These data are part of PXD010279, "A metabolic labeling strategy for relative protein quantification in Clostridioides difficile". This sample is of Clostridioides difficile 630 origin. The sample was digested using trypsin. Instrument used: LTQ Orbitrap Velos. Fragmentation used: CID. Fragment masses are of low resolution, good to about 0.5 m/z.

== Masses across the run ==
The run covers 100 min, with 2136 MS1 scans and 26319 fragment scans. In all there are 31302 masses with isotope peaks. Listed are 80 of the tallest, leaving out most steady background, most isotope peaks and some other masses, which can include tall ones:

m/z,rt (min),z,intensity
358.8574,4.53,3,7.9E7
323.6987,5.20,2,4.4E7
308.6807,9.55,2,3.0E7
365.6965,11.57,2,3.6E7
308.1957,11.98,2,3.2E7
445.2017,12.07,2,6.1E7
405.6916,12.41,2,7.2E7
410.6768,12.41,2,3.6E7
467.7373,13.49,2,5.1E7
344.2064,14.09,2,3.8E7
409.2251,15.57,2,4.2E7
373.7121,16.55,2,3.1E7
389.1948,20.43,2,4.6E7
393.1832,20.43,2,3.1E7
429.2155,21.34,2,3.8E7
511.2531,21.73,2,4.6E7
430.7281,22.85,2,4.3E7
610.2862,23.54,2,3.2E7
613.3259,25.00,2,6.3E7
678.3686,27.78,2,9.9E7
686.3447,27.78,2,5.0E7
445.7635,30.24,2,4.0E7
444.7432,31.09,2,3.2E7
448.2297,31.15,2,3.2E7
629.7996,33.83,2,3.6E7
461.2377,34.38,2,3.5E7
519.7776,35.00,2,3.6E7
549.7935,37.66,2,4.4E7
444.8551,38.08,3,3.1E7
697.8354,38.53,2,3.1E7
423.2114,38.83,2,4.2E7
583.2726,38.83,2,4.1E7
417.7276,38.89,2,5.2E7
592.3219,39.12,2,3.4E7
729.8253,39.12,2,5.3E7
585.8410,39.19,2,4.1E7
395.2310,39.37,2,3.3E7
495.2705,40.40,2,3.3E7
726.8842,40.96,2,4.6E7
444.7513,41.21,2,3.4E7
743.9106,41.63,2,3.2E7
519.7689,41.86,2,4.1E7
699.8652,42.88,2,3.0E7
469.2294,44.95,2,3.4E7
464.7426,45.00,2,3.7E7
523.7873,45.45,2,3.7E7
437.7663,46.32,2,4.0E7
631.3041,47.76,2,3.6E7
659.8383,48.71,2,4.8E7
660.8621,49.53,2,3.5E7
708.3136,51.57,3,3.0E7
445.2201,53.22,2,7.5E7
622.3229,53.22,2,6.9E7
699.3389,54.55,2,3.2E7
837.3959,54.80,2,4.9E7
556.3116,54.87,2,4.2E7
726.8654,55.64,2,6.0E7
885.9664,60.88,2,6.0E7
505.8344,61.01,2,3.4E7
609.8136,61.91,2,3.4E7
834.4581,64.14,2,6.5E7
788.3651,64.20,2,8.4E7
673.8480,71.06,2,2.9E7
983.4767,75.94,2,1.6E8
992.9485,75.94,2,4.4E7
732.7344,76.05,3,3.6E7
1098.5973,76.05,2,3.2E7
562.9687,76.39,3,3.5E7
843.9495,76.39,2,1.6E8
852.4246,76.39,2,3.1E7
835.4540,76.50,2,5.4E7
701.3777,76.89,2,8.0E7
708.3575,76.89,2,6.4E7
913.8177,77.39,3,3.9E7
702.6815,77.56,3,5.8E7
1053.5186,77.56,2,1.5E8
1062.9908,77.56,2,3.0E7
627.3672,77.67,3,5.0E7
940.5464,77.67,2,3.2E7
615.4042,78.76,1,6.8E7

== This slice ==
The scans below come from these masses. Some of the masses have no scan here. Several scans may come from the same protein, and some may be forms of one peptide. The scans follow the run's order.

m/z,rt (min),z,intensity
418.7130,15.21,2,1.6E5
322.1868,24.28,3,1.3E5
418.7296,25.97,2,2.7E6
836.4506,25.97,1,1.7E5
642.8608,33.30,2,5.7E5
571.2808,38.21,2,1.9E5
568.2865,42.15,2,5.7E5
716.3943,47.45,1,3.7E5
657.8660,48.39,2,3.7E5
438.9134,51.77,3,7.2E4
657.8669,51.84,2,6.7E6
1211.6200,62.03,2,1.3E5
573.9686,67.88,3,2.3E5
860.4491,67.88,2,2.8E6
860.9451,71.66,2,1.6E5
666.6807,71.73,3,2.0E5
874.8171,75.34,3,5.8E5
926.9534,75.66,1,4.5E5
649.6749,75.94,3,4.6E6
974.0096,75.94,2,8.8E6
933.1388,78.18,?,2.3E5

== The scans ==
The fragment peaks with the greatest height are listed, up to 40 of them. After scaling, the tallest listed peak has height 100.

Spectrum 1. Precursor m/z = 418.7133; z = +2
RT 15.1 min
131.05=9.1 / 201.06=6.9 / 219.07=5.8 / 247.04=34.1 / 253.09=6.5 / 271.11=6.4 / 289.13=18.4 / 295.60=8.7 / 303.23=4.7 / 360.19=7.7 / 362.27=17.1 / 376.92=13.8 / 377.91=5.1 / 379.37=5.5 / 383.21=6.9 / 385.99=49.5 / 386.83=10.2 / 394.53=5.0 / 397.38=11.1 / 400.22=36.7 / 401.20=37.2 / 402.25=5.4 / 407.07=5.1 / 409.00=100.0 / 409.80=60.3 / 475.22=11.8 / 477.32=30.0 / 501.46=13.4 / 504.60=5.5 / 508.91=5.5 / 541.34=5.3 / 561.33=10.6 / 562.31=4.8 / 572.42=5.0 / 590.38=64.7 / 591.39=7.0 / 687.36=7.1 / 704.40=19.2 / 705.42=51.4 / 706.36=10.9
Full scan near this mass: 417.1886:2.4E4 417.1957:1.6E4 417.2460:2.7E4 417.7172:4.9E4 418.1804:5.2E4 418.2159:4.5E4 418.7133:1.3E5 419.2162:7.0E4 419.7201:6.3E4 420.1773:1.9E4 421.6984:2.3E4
Call: MDIDSKK
ID confidence: 99%
Also possible: none
Explained peaks: {"a2": 219.07, "b2": 247.04, "y5++": 295.60, "b3": 360.19, "y3": 362.27, "b4": 475.22, "y4": 477.32, "y5-H2O": 572.42, "y5": 590.38, "y5 M+1": 591.39, "y6-H2O": 687.36, "y6": 705.42, "y6 M+1": 706.36}

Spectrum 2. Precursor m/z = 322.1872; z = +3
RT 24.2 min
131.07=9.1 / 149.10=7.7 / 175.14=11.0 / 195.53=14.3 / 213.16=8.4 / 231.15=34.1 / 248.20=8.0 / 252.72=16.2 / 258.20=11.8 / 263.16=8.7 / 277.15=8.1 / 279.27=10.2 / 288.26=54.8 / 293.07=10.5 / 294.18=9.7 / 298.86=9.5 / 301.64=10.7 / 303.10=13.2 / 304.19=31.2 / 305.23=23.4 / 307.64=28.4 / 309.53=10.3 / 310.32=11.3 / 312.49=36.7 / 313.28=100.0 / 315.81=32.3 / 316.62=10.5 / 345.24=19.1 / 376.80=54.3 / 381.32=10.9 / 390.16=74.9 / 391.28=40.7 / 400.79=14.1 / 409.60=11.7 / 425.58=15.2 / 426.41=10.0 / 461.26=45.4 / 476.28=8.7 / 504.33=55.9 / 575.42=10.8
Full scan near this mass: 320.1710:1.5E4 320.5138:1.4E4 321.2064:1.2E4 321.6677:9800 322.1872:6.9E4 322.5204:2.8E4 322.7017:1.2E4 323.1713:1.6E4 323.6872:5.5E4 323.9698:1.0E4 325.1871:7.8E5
Call: KYVLAGEGK
ID confidence: 99%
Also possible: none
Explained peaks: {"y4++": 195.53, "y5++": 231.15, "b4++": 252.72, "b7++": 381.32, "y4": 390.16, "b8-H2O++": 400.79, "y5": 461.26, "b4": 504.33, "b5": 575.42}

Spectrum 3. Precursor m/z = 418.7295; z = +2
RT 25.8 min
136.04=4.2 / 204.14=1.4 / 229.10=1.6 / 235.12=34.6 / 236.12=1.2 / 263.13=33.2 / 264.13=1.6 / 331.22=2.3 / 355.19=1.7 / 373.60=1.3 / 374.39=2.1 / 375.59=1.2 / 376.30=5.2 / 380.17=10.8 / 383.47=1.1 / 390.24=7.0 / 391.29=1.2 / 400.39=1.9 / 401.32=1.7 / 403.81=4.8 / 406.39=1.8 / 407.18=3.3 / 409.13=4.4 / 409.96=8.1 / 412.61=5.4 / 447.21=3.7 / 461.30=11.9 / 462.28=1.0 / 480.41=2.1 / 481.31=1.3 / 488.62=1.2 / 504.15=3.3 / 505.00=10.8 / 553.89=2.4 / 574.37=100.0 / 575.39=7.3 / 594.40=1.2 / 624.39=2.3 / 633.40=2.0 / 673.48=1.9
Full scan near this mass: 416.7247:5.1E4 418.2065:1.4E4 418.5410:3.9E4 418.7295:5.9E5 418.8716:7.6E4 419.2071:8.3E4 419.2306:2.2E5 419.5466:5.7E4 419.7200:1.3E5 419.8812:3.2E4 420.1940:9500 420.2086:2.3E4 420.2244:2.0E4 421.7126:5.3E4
Relative to scan 2, the neutral mass is about 128.10 Da lighter. The peaks in common include that scan's y4 and y5. Shifted by that mass: scan 2's b4 to 376.30 (b3 here), b5 to 447.21 (b4 here).
Call: YVLAGEGK
ID confidence: 99%
Also possible: none
Explained peaks: {"a2": 235.12, "b2": 263.13, "b3": 376.30, "y4": 390.24, "y4 M+1": 391.29, "p-H2O++": 409.96, "b4": 447.21, "y5": 461.30, "y5 M+1": 462.28, "y6": 574.37, "y6 M+1": 575.39}

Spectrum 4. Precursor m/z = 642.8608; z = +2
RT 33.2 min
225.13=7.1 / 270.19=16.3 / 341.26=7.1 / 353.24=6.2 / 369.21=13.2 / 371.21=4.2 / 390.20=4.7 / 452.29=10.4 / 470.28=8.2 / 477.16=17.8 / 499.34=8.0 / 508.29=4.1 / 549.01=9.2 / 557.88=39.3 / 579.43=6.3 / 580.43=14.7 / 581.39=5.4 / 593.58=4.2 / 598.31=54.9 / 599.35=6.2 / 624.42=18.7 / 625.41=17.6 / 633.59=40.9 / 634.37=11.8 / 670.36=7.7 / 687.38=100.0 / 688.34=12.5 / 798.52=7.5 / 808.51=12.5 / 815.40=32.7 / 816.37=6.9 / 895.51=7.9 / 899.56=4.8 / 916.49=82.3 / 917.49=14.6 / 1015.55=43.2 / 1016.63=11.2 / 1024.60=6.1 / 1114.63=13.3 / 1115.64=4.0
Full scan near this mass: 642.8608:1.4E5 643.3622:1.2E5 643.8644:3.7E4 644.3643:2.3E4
Call: VAVVTQPLSENK
ID confidence: 99%
Also possible: none
Explained peaks: {"b3": 270.19, "a4": 341.26, "b4": 369.21, "y3": 390.20, "b5-H2O": 452.29, "b5": 470.28, "y4": 477.16, "y9-H2O++": 499.34, "y9++": 508.29, "y10-H2O++": 549.01, "y10++": 557.88, "b6-H2O": 580.43, "y11++": 593.58, "b6": 598.31, "b6 M+1": 599.35, "p-H2O++": 633.59, "y6-NH3": 670.36, "y6": 687.38, "y6 M+1": 688.34, "y7-NH3": 798.52, "b8": 808.51, "y7": 815.40, "y7 M+1": 816.37, "b9": 895.51, "y8-NH3": 899.56, "y8": 916.49, "y8 M+1": 917.49, "y9": 1015.55, "y9 M+1": 1016.63, "b10": 1024.60, "y10": 1114.63, "y10 M+1": 1115.64}

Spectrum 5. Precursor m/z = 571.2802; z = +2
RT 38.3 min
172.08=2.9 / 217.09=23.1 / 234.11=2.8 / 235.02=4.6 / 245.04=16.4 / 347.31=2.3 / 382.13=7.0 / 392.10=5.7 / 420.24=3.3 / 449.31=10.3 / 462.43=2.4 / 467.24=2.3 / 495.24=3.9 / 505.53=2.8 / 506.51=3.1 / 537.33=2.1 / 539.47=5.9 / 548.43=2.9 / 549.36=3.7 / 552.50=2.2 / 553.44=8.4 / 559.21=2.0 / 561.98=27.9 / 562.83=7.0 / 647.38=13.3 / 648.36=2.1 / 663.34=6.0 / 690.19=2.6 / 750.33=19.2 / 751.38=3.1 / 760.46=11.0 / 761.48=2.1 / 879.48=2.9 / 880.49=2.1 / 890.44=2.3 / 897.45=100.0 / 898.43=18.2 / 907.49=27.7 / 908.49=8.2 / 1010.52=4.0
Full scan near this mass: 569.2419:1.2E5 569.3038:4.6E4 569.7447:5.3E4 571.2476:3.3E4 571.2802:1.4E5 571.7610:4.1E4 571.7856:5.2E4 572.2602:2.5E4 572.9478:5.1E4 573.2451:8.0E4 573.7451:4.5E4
Call: MIFSNESVSK
ID confidence: 99%
Also possible: none
Explained peaks: {"a2 or y2-NH3": 217.09, "y2": 234.11, "b2": 245.04, "b3": 392.10, "y4": 420.24, "y8++": 449.31, "y5": 549.36, "p-H2O++": 561.98, "y6": 663.34, "y7": 750.33, "y7 M+1": 751.38, "y8-H2O": 879.48, "b8-H2O": 890.44, "y8": 897.45, "y8 M+1": 898.43, "y9": 1010.52}

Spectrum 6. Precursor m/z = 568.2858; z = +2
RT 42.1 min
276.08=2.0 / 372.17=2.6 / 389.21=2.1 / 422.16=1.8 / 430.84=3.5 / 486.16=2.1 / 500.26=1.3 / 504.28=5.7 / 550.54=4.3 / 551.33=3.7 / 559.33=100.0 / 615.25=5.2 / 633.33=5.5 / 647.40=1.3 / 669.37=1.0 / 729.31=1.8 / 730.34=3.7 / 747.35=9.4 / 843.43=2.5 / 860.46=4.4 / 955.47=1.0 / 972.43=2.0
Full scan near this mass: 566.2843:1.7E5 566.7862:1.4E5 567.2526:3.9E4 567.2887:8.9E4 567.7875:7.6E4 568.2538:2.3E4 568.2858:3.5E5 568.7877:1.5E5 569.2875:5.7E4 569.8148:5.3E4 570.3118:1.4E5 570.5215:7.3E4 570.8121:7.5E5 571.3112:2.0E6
Call: QFLNEDIEK
ID confidence: 99%
Also possible: none
Explained peaks: {"b3-NH3": 372.17, "y7++": 430.84, "p-H2O++": 559.33, "y5": 633.33, "y6 or b6": 747.35, "b8-NH3": 972.43}

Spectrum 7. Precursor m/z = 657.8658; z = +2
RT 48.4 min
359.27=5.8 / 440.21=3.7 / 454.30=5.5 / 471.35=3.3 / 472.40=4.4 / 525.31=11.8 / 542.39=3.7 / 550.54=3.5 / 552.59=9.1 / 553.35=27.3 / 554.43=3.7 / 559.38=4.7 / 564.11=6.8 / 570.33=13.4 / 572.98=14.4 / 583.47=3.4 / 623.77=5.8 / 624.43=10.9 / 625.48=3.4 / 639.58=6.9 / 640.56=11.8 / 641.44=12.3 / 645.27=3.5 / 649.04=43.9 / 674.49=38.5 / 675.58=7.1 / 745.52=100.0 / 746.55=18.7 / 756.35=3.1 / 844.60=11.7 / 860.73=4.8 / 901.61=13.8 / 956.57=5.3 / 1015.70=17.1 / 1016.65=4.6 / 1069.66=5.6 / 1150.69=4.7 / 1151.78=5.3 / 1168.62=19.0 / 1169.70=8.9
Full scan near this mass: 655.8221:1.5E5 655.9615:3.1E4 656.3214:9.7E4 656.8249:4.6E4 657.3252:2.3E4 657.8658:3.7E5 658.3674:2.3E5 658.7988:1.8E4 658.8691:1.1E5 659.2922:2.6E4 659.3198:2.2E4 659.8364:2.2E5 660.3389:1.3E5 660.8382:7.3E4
Call: GIENGVAN[Deamidated]SILVK
ID confidence: 99%
Also possible: none
Explained peaks: {"y3": 359.27, "b5-NH3": 454.30, "b5": 471.35, "y4": 472.40, "b6-NH3": 553.35, "b6-NH3 M+1": 554.43, "y5": 559.38, "b6": 570.33, "y11++": 572.98, "b7-NH3": 624.43, "b7-NH3 M+1": 625.48, "b7": 641.44, "p-H2O++": 649.04, "y6": 674.49, "y6 M+1": 675.58, "y7": 745.52, "y7 M+1": 746.55, "b8": 756.35, "y8": 844.60, "y9": 901.61, "b10": 956.57, "y10": 1015.70, "y10 M+1": 1016.65, "b11": 1069.66, "b12-H2O": 1150.69, "b12-NH3": 1151.78, "b12": 1168.62, "b12 M+1": 1169.70}

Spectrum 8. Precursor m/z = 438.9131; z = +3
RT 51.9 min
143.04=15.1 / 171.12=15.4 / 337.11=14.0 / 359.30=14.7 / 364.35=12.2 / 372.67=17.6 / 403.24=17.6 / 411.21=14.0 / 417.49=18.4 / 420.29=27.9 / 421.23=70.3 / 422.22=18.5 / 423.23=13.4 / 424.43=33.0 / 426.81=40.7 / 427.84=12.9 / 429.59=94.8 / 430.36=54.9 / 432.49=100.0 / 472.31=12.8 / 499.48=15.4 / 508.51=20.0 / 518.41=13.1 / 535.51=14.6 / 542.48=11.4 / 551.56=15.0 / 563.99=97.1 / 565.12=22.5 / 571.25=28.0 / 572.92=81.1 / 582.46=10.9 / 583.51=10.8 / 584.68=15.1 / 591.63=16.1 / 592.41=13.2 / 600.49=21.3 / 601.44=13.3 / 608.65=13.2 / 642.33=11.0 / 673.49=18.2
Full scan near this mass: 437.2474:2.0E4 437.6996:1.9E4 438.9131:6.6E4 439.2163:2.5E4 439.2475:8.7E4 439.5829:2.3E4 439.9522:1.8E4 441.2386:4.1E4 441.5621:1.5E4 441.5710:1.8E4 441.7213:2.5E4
Call: GIEN[Deamidated]GVANSILVK
ID confidence: 95%
Also possible: none
Explained peaks: {"a2": 143.04, "b2": 171.12, "y6++": 337.11, "y3": 359.30, "y7++": 372.67, "y4 or b5": 472.31, "y10++": 508.51, "b11++": 535.51, "b6": 571.25, "y11++": 572.92, "b7": 642.33, "y6": 673.49}

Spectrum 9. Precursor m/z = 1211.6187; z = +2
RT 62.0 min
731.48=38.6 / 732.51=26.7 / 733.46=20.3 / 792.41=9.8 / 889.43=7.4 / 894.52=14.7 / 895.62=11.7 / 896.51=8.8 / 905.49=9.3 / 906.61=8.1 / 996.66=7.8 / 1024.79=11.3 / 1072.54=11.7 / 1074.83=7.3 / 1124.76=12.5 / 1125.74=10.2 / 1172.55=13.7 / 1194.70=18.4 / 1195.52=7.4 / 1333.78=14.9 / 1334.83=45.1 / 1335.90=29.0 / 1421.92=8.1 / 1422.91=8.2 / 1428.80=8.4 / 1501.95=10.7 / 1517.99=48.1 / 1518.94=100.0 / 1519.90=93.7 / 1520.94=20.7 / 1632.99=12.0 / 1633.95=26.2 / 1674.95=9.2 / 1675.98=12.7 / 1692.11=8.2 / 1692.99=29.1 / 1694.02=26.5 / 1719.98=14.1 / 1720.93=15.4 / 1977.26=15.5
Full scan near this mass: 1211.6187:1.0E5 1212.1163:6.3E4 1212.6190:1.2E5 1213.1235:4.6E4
Call: YIVAEQSNPSPIQTYPSVMGLK
ID confidence: 60%
Also possible: another sequence or form (confidence 40%)
Explained peaks: {"y7": 731.48, "y8": 894.52, "b8": 905.49, "b10-NH3": 1072.54, "y12": 1333.78, "y14": 1517.99, "b15-NH3": 1674.95, "b15": 1692.11}

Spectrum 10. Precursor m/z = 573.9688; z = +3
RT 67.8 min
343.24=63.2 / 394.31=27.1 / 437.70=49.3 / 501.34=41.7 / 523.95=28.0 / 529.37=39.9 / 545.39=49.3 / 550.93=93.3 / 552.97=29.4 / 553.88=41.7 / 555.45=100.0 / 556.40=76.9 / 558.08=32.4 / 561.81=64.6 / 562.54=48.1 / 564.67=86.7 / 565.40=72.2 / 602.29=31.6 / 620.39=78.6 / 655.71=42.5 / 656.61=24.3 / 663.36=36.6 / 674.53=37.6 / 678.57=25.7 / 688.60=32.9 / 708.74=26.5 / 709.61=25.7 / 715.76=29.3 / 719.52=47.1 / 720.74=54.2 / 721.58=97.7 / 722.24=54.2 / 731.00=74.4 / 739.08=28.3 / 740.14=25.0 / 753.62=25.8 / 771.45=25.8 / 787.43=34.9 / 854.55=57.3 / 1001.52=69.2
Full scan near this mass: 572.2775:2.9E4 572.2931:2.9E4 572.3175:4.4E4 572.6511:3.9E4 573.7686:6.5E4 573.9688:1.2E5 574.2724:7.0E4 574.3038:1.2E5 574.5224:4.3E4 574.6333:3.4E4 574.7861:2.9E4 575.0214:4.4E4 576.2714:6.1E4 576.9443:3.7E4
Call: LQLVGDDLFVTNTER
ID confidence: 90%
Also possible: none
Explained peaks: {"b9++": 501.34, "b10++": 550.93, "y5": 620.39, "b13++": 708.74, "y6": 719.52, "b8": 854.55, "b9": 1001.52}

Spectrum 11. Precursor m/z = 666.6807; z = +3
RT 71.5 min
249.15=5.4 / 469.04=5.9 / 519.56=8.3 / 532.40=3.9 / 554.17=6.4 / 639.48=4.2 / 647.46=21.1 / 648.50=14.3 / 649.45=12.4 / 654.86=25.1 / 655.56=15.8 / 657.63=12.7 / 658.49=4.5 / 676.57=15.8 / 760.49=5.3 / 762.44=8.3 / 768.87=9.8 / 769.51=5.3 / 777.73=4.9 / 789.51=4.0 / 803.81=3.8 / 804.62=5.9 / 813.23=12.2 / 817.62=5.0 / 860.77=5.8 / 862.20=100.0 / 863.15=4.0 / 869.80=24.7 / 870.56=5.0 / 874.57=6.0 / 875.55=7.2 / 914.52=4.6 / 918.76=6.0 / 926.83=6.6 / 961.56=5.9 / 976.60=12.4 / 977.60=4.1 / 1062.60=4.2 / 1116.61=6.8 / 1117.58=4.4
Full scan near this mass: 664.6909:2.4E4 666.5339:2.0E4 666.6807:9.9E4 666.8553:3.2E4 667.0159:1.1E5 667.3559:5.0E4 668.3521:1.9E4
Call: HVVLPENFTSNIDSAINK
ID confidence: 99%
Also possible: none
Explained peaks: {"b8++": 469.04, "b9++": 519.56, "y5": 532.40, "y6": 647.46, "b6-H2O": 657.63, "b6-H2O M+1": 658.49, "b12++": 676.57, "y7": 760.49, "b14-H2O++ or b14-NH3++": 768.87, "b14++": 777.73, "b7": 789.51, "b15++": 813.23, "b16++": 869.80, "y8": 874.57, "b17++": 926.83, "y9": 961.56, "y10": 1062.60}

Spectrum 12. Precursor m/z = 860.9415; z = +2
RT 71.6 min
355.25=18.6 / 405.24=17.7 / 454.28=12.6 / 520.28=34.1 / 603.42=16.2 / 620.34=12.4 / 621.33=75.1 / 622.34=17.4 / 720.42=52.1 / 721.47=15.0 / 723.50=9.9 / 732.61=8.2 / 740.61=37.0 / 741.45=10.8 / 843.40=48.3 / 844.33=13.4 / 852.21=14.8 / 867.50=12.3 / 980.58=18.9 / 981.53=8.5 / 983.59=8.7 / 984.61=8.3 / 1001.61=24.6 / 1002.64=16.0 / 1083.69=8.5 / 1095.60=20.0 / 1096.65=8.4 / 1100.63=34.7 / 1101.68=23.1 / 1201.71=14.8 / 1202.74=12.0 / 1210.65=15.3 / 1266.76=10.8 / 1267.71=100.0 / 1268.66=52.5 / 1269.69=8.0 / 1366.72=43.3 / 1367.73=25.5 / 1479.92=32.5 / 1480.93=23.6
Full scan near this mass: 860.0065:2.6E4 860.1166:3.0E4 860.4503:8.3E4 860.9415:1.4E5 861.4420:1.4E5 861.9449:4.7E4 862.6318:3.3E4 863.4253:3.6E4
Call: LQLVGDDLFVTN[Deamidated]TER
ID confidence: 98%
Also possible: none
Explained peaks: {"b3": 355.25, "y3": 405.24, "b4": 454.28, "y4": 520.28, "y5-H2O": 603.42, "y5": 621.33, "y5 M+1": 622.34, "y6": 720.42, "y6 M+1": 721.47, "b7-H2O": 723.50, "y13++": 740.61, "b7": 741.45, "p-H2O++": 852.21, "y7": 867.50, "y8": 980.58, "y8 M+1": 981.53, "b9-H2O": 983.59, "b9": 1001.61, "b9 M+1": 1002.64, "b10-NH3": 1083.69, "y9": 1095.60, "y9 M+1": 1096.65, "b10": 1100.63, "b10 M+1": 1101.68, "b11": 1201.71, "b11 M+1": 1202.74, "y10": 1210.65, "y11": 1267.71, "y11 M+1": 1268.66, "y12": 1366.72, "y12 M+1": 1367.73, "y13": 1479.92, "y13 M+1": 1480.93}

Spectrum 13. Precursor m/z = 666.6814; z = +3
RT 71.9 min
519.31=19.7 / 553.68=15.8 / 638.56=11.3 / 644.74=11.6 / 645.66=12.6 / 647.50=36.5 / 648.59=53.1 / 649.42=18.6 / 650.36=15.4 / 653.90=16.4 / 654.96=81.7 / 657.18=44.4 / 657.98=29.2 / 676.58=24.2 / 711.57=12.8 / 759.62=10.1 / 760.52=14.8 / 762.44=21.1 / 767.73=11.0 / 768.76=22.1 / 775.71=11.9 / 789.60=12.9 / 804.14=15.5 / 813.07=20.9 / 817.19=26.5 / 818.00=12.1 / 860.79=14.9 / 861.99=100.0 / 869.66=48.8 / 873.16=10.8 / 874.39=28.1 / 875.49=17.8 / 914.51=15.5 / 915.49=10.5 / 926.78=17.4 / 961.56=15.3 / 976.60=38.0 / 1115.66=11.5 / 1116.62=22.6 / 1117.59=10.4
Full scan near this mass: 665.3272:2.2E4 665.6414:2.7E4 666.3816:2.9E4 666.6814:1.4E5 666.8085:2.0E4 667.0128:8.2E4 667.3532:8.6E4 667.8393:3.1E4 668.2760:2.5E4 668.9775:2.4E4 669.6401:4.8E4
The same precursor as scan 11 and at about the same time. The peaks in common include scan 11's b12++, b15++, b16++, b17++, y6, y7, y8 and y9.
Call: HVVLPENFTSNIDSAINK
ID confidence: 99%
Also possible: none
Explained peaks: {"b9++": 519.31, "y6": 647.50, "b12++": 676.58, "y7": 760.52, "y14++": 775.71, "b7": 789.60, "b15-H2O++": 804.14, "b15++": 813.07, "b16++": 869.66, "y8": 874.39, "y8 M+1": 875.49, "b17++": 926.78, "y9": 961.56}

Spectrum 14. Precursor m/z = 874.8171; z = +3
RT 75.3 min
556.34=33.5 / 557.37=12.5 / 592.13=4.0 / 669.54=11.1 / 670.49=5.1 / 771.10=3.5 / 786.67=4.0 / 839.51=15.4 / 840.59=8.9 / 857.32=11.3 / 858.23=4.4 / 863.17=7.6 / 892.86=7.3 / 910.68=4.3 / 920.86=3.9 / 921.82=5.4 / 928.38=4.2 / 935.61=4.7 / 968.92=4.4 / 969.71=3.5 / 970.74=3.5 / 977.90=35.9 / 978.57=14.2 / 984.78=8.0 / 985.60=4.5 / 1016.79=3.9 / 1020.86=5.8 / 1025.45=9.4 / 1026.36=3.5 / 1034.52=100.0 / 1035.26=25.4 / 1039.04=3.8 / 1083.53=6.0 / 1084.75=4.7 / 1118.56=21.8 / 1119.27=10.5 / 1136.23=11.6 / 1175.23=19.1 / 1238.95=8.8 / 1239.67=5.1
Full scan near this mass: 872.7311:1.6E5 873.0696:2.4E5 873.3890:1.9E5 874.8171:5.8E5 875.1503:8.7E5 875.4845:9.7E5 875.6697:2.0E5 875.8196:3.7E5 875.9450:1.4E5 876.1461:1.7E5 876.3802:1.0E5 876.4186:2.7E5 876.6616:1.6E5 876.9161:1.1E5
Call: LADDKEVQAIVVSTDQAGLLPALQK
ID confidence: 99%
Also possible: none
Explained peaks: {"y5": 556.34, "y5 M+1": 557.37, "y6": 669.54, "y6 M+1": 670.49, "y8": 839.51, "y8 M+1": 840.59, "b16++": 857.32, "y9": 910.68, "b18++": 920.86, "b19++": 977.90, "b20-H2O++ or b20-NH3++": 1025.45, "b20++": 1034.52, "b10": 1083.53, "b22++": 1118.56, "b24++": 1238.95}

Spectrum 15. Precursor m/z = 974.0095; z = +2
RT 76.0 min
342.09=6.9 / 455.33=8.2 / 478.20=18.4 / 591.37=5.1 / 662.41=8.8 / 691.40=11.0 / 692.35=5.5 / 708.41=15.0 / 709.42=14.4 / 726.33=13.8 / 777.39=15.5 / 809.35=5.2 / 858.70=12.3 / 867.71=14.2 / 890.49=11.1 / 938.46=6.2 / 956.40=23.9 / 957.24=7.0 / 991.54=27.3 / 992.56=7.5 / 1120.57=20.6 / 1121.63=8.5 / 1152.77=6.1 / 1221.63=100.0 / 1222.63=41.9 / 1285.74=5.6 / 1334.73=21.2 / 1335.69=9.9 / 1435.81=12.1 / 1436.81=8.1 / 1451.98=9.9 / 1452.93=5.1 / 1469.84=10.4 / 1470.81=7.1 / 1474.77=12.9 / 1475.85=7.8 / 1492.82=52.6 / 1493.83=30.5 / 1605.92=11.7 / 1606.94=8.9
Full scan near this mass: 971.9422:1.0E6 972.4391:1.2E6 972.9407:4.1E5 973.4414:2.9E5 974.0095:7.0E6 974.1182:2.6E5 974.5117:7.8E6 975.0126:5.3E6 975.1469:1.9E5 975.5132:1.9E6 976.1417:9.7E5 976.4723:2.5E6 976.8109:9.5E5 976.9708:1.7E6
Call: VNQIGTITETLDAIEMAK
ID confidence: 99%
Also possible: none
Explained peaks: {"b3": 342.09, "b4": 455.33, "y4": 478.20, "y5": 591.37, "y6": 662.41, "b7-H2O": 708.41, "b7": 726.33, "y7": 777.39, "b8-H2O": 809.35, "y16-H2O++": 858.70, "y16++": 867.71, "y8": 890.49, "b9-H2O": 938.46, "b9": 956.40, "b9 M+1": 957.24, "y9": 991.54, "y9 M+1": 992.56, "y10": 1120.57, "y10 M+1": 1121.63, "b11-H2O": 1152.77, "y11": 1221.63, "y11 M+1": 1222.63, "b12": 1285.74, "y12": 1334.73, "y12 M+1": 1335.69, "y13": 1435.81, "y13 M+1": 1436.81, "b14": 1469.84, "b14 M+1": 1470.81, "y14-H2O": 1474.77, "y14": 1492.82, "y14 M+1": 1493.83, "y15": 1605.92, "y15 M+1": 1606.94}

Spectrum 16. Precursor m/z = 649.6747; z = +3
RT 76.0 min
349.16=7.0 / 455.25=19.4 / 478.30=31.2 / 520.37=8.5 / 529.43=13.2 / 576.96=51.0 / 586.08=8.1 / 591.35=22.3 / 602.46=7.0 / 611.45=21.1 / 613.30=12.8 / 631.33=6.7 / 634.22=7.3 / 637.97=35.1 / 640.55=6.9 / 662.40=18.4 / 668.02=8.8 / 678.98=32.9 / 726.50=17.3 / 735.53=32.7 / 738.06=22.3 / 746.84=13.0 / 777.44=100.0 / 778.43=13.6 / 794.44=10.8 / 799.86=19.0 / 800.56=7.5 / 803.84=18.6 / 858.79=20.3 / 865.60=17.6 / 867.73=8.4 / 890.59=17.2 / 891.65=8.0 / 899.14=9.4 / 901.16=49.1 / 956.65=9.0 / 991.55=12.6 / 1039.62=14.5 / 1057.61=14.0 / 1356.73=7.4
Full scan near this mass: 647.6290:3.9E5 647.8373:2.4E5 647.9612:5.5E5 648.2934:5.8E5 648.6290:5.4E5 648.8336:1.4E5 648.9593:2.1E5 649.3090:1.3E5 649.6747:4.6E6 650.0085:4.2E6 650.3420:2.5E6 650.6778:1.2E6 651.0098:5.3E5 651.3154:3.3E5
The same neutral mass as scan 15, at another charge and at about the same time. Shared peaks include that scan's b9, y4, y5, y6, y7, y8, y9 and y16++.
Call: VNQIGTITETLDAIEMAK
ID confidence: 99%
Also possible: none
Explained peaks: {"y3": 349.16, "b4": 455.25, "y4": 478.30, "b10-H2O++": 520.37, "b10++": 529.43, "b11-H2O++": 576.96, "b11++": 586.08, "y5": 591.35, "y11-H2O++": 602.46, "y11++": 611.45, "b6": 613.30, "b12-H2O++": 634.22, "y6": 662.40, "y12++": 668.02, "b13++": 678.98, "b7": 726.50, "b14++": 735.53, "y14-H2O++": 738.06, "y14++": 746.84, "y7": 777.44, "y7 M+1": 778.43, "y15-H2O++": 794.44, "b15++": 799.86, "y15++": 803.84, "b16++": 865.60, "y16++": 867.73, "y8": 890.59, "y8 M+1": 891.65, "b17++": 901.16, "b9": 956.65, "y9": 991.55, "b10-H2O": 1039.62, "b10": 1057.61, "b13": 1356.73}

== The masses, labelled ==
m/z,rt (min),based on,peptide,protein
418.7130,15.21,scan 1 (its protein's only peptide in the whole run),MDIDSKK,hemN (rests on one peptide)
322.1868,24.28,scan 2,KYVLAGEGK,eno
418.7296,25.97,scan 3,YVLAGEGK,eno
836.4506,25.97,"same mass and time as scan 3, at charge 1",YVLAGEGK,eno
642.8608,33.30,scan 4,VAVVTQPLSENK,Lipoprotein (Q183D5)
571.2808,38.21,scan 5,MIFSNESVSK,prs
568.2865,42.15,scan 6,QFLNEDIEK,Lipoprotein (Q183D5)
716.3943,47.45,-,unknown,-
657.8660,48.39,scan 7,GIENGVAN[Deamidated]SILVK,eno
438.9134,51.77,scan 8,GIEN[Deamidated]GVANSILVK,eno
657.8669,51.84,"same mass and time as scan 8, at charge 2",GIEN[Deamidated]GVANSILVK,eno
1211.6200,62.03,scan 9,YIVAEQSNPSPIQTYPSVMGLK (uncertain),"Lipoprotein (Q183D5), if the peptide is right"
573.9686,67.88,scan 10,LQLVGDDLFVTNTER,eno
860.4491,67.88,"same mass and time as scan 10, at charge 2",LQLVGDDLFVTNTER,eno
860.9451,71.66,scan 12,LQLVGDDLFVTN[Deamidated]TER,eno
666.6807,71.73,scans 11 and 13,HVVLPENFTSNIDSAINK,Lipoprotein (Q183D5)
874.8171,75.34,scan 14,LADDKEVQAIVVSTDQAGLLPALQK,Lipoprotein (Q183D5)
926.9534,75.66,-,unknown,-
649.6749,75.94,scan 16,VNQIGTITETLDAIEMAK,eno
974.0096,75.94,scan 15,VNQIGTITETLDAIEMAK,eno
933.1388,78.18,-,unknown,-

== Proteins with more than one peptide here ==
- Scans 2, 3, 7, 8, 10, 12, 15 and 16: 5 peptides of Enolase (eno, Q181T5). These scans cover residues 255-263, 309-323 and 327-357 of its 430 residues.
- Scans 4, 6, 11, 13 and 14: 4 peptides of Lipoprotein (CD630_27010, Q183D5). These scans cover residues 39-50, 85-102, 106-130 and 234-242 of its 395 residues. Scan 9 may belong here too.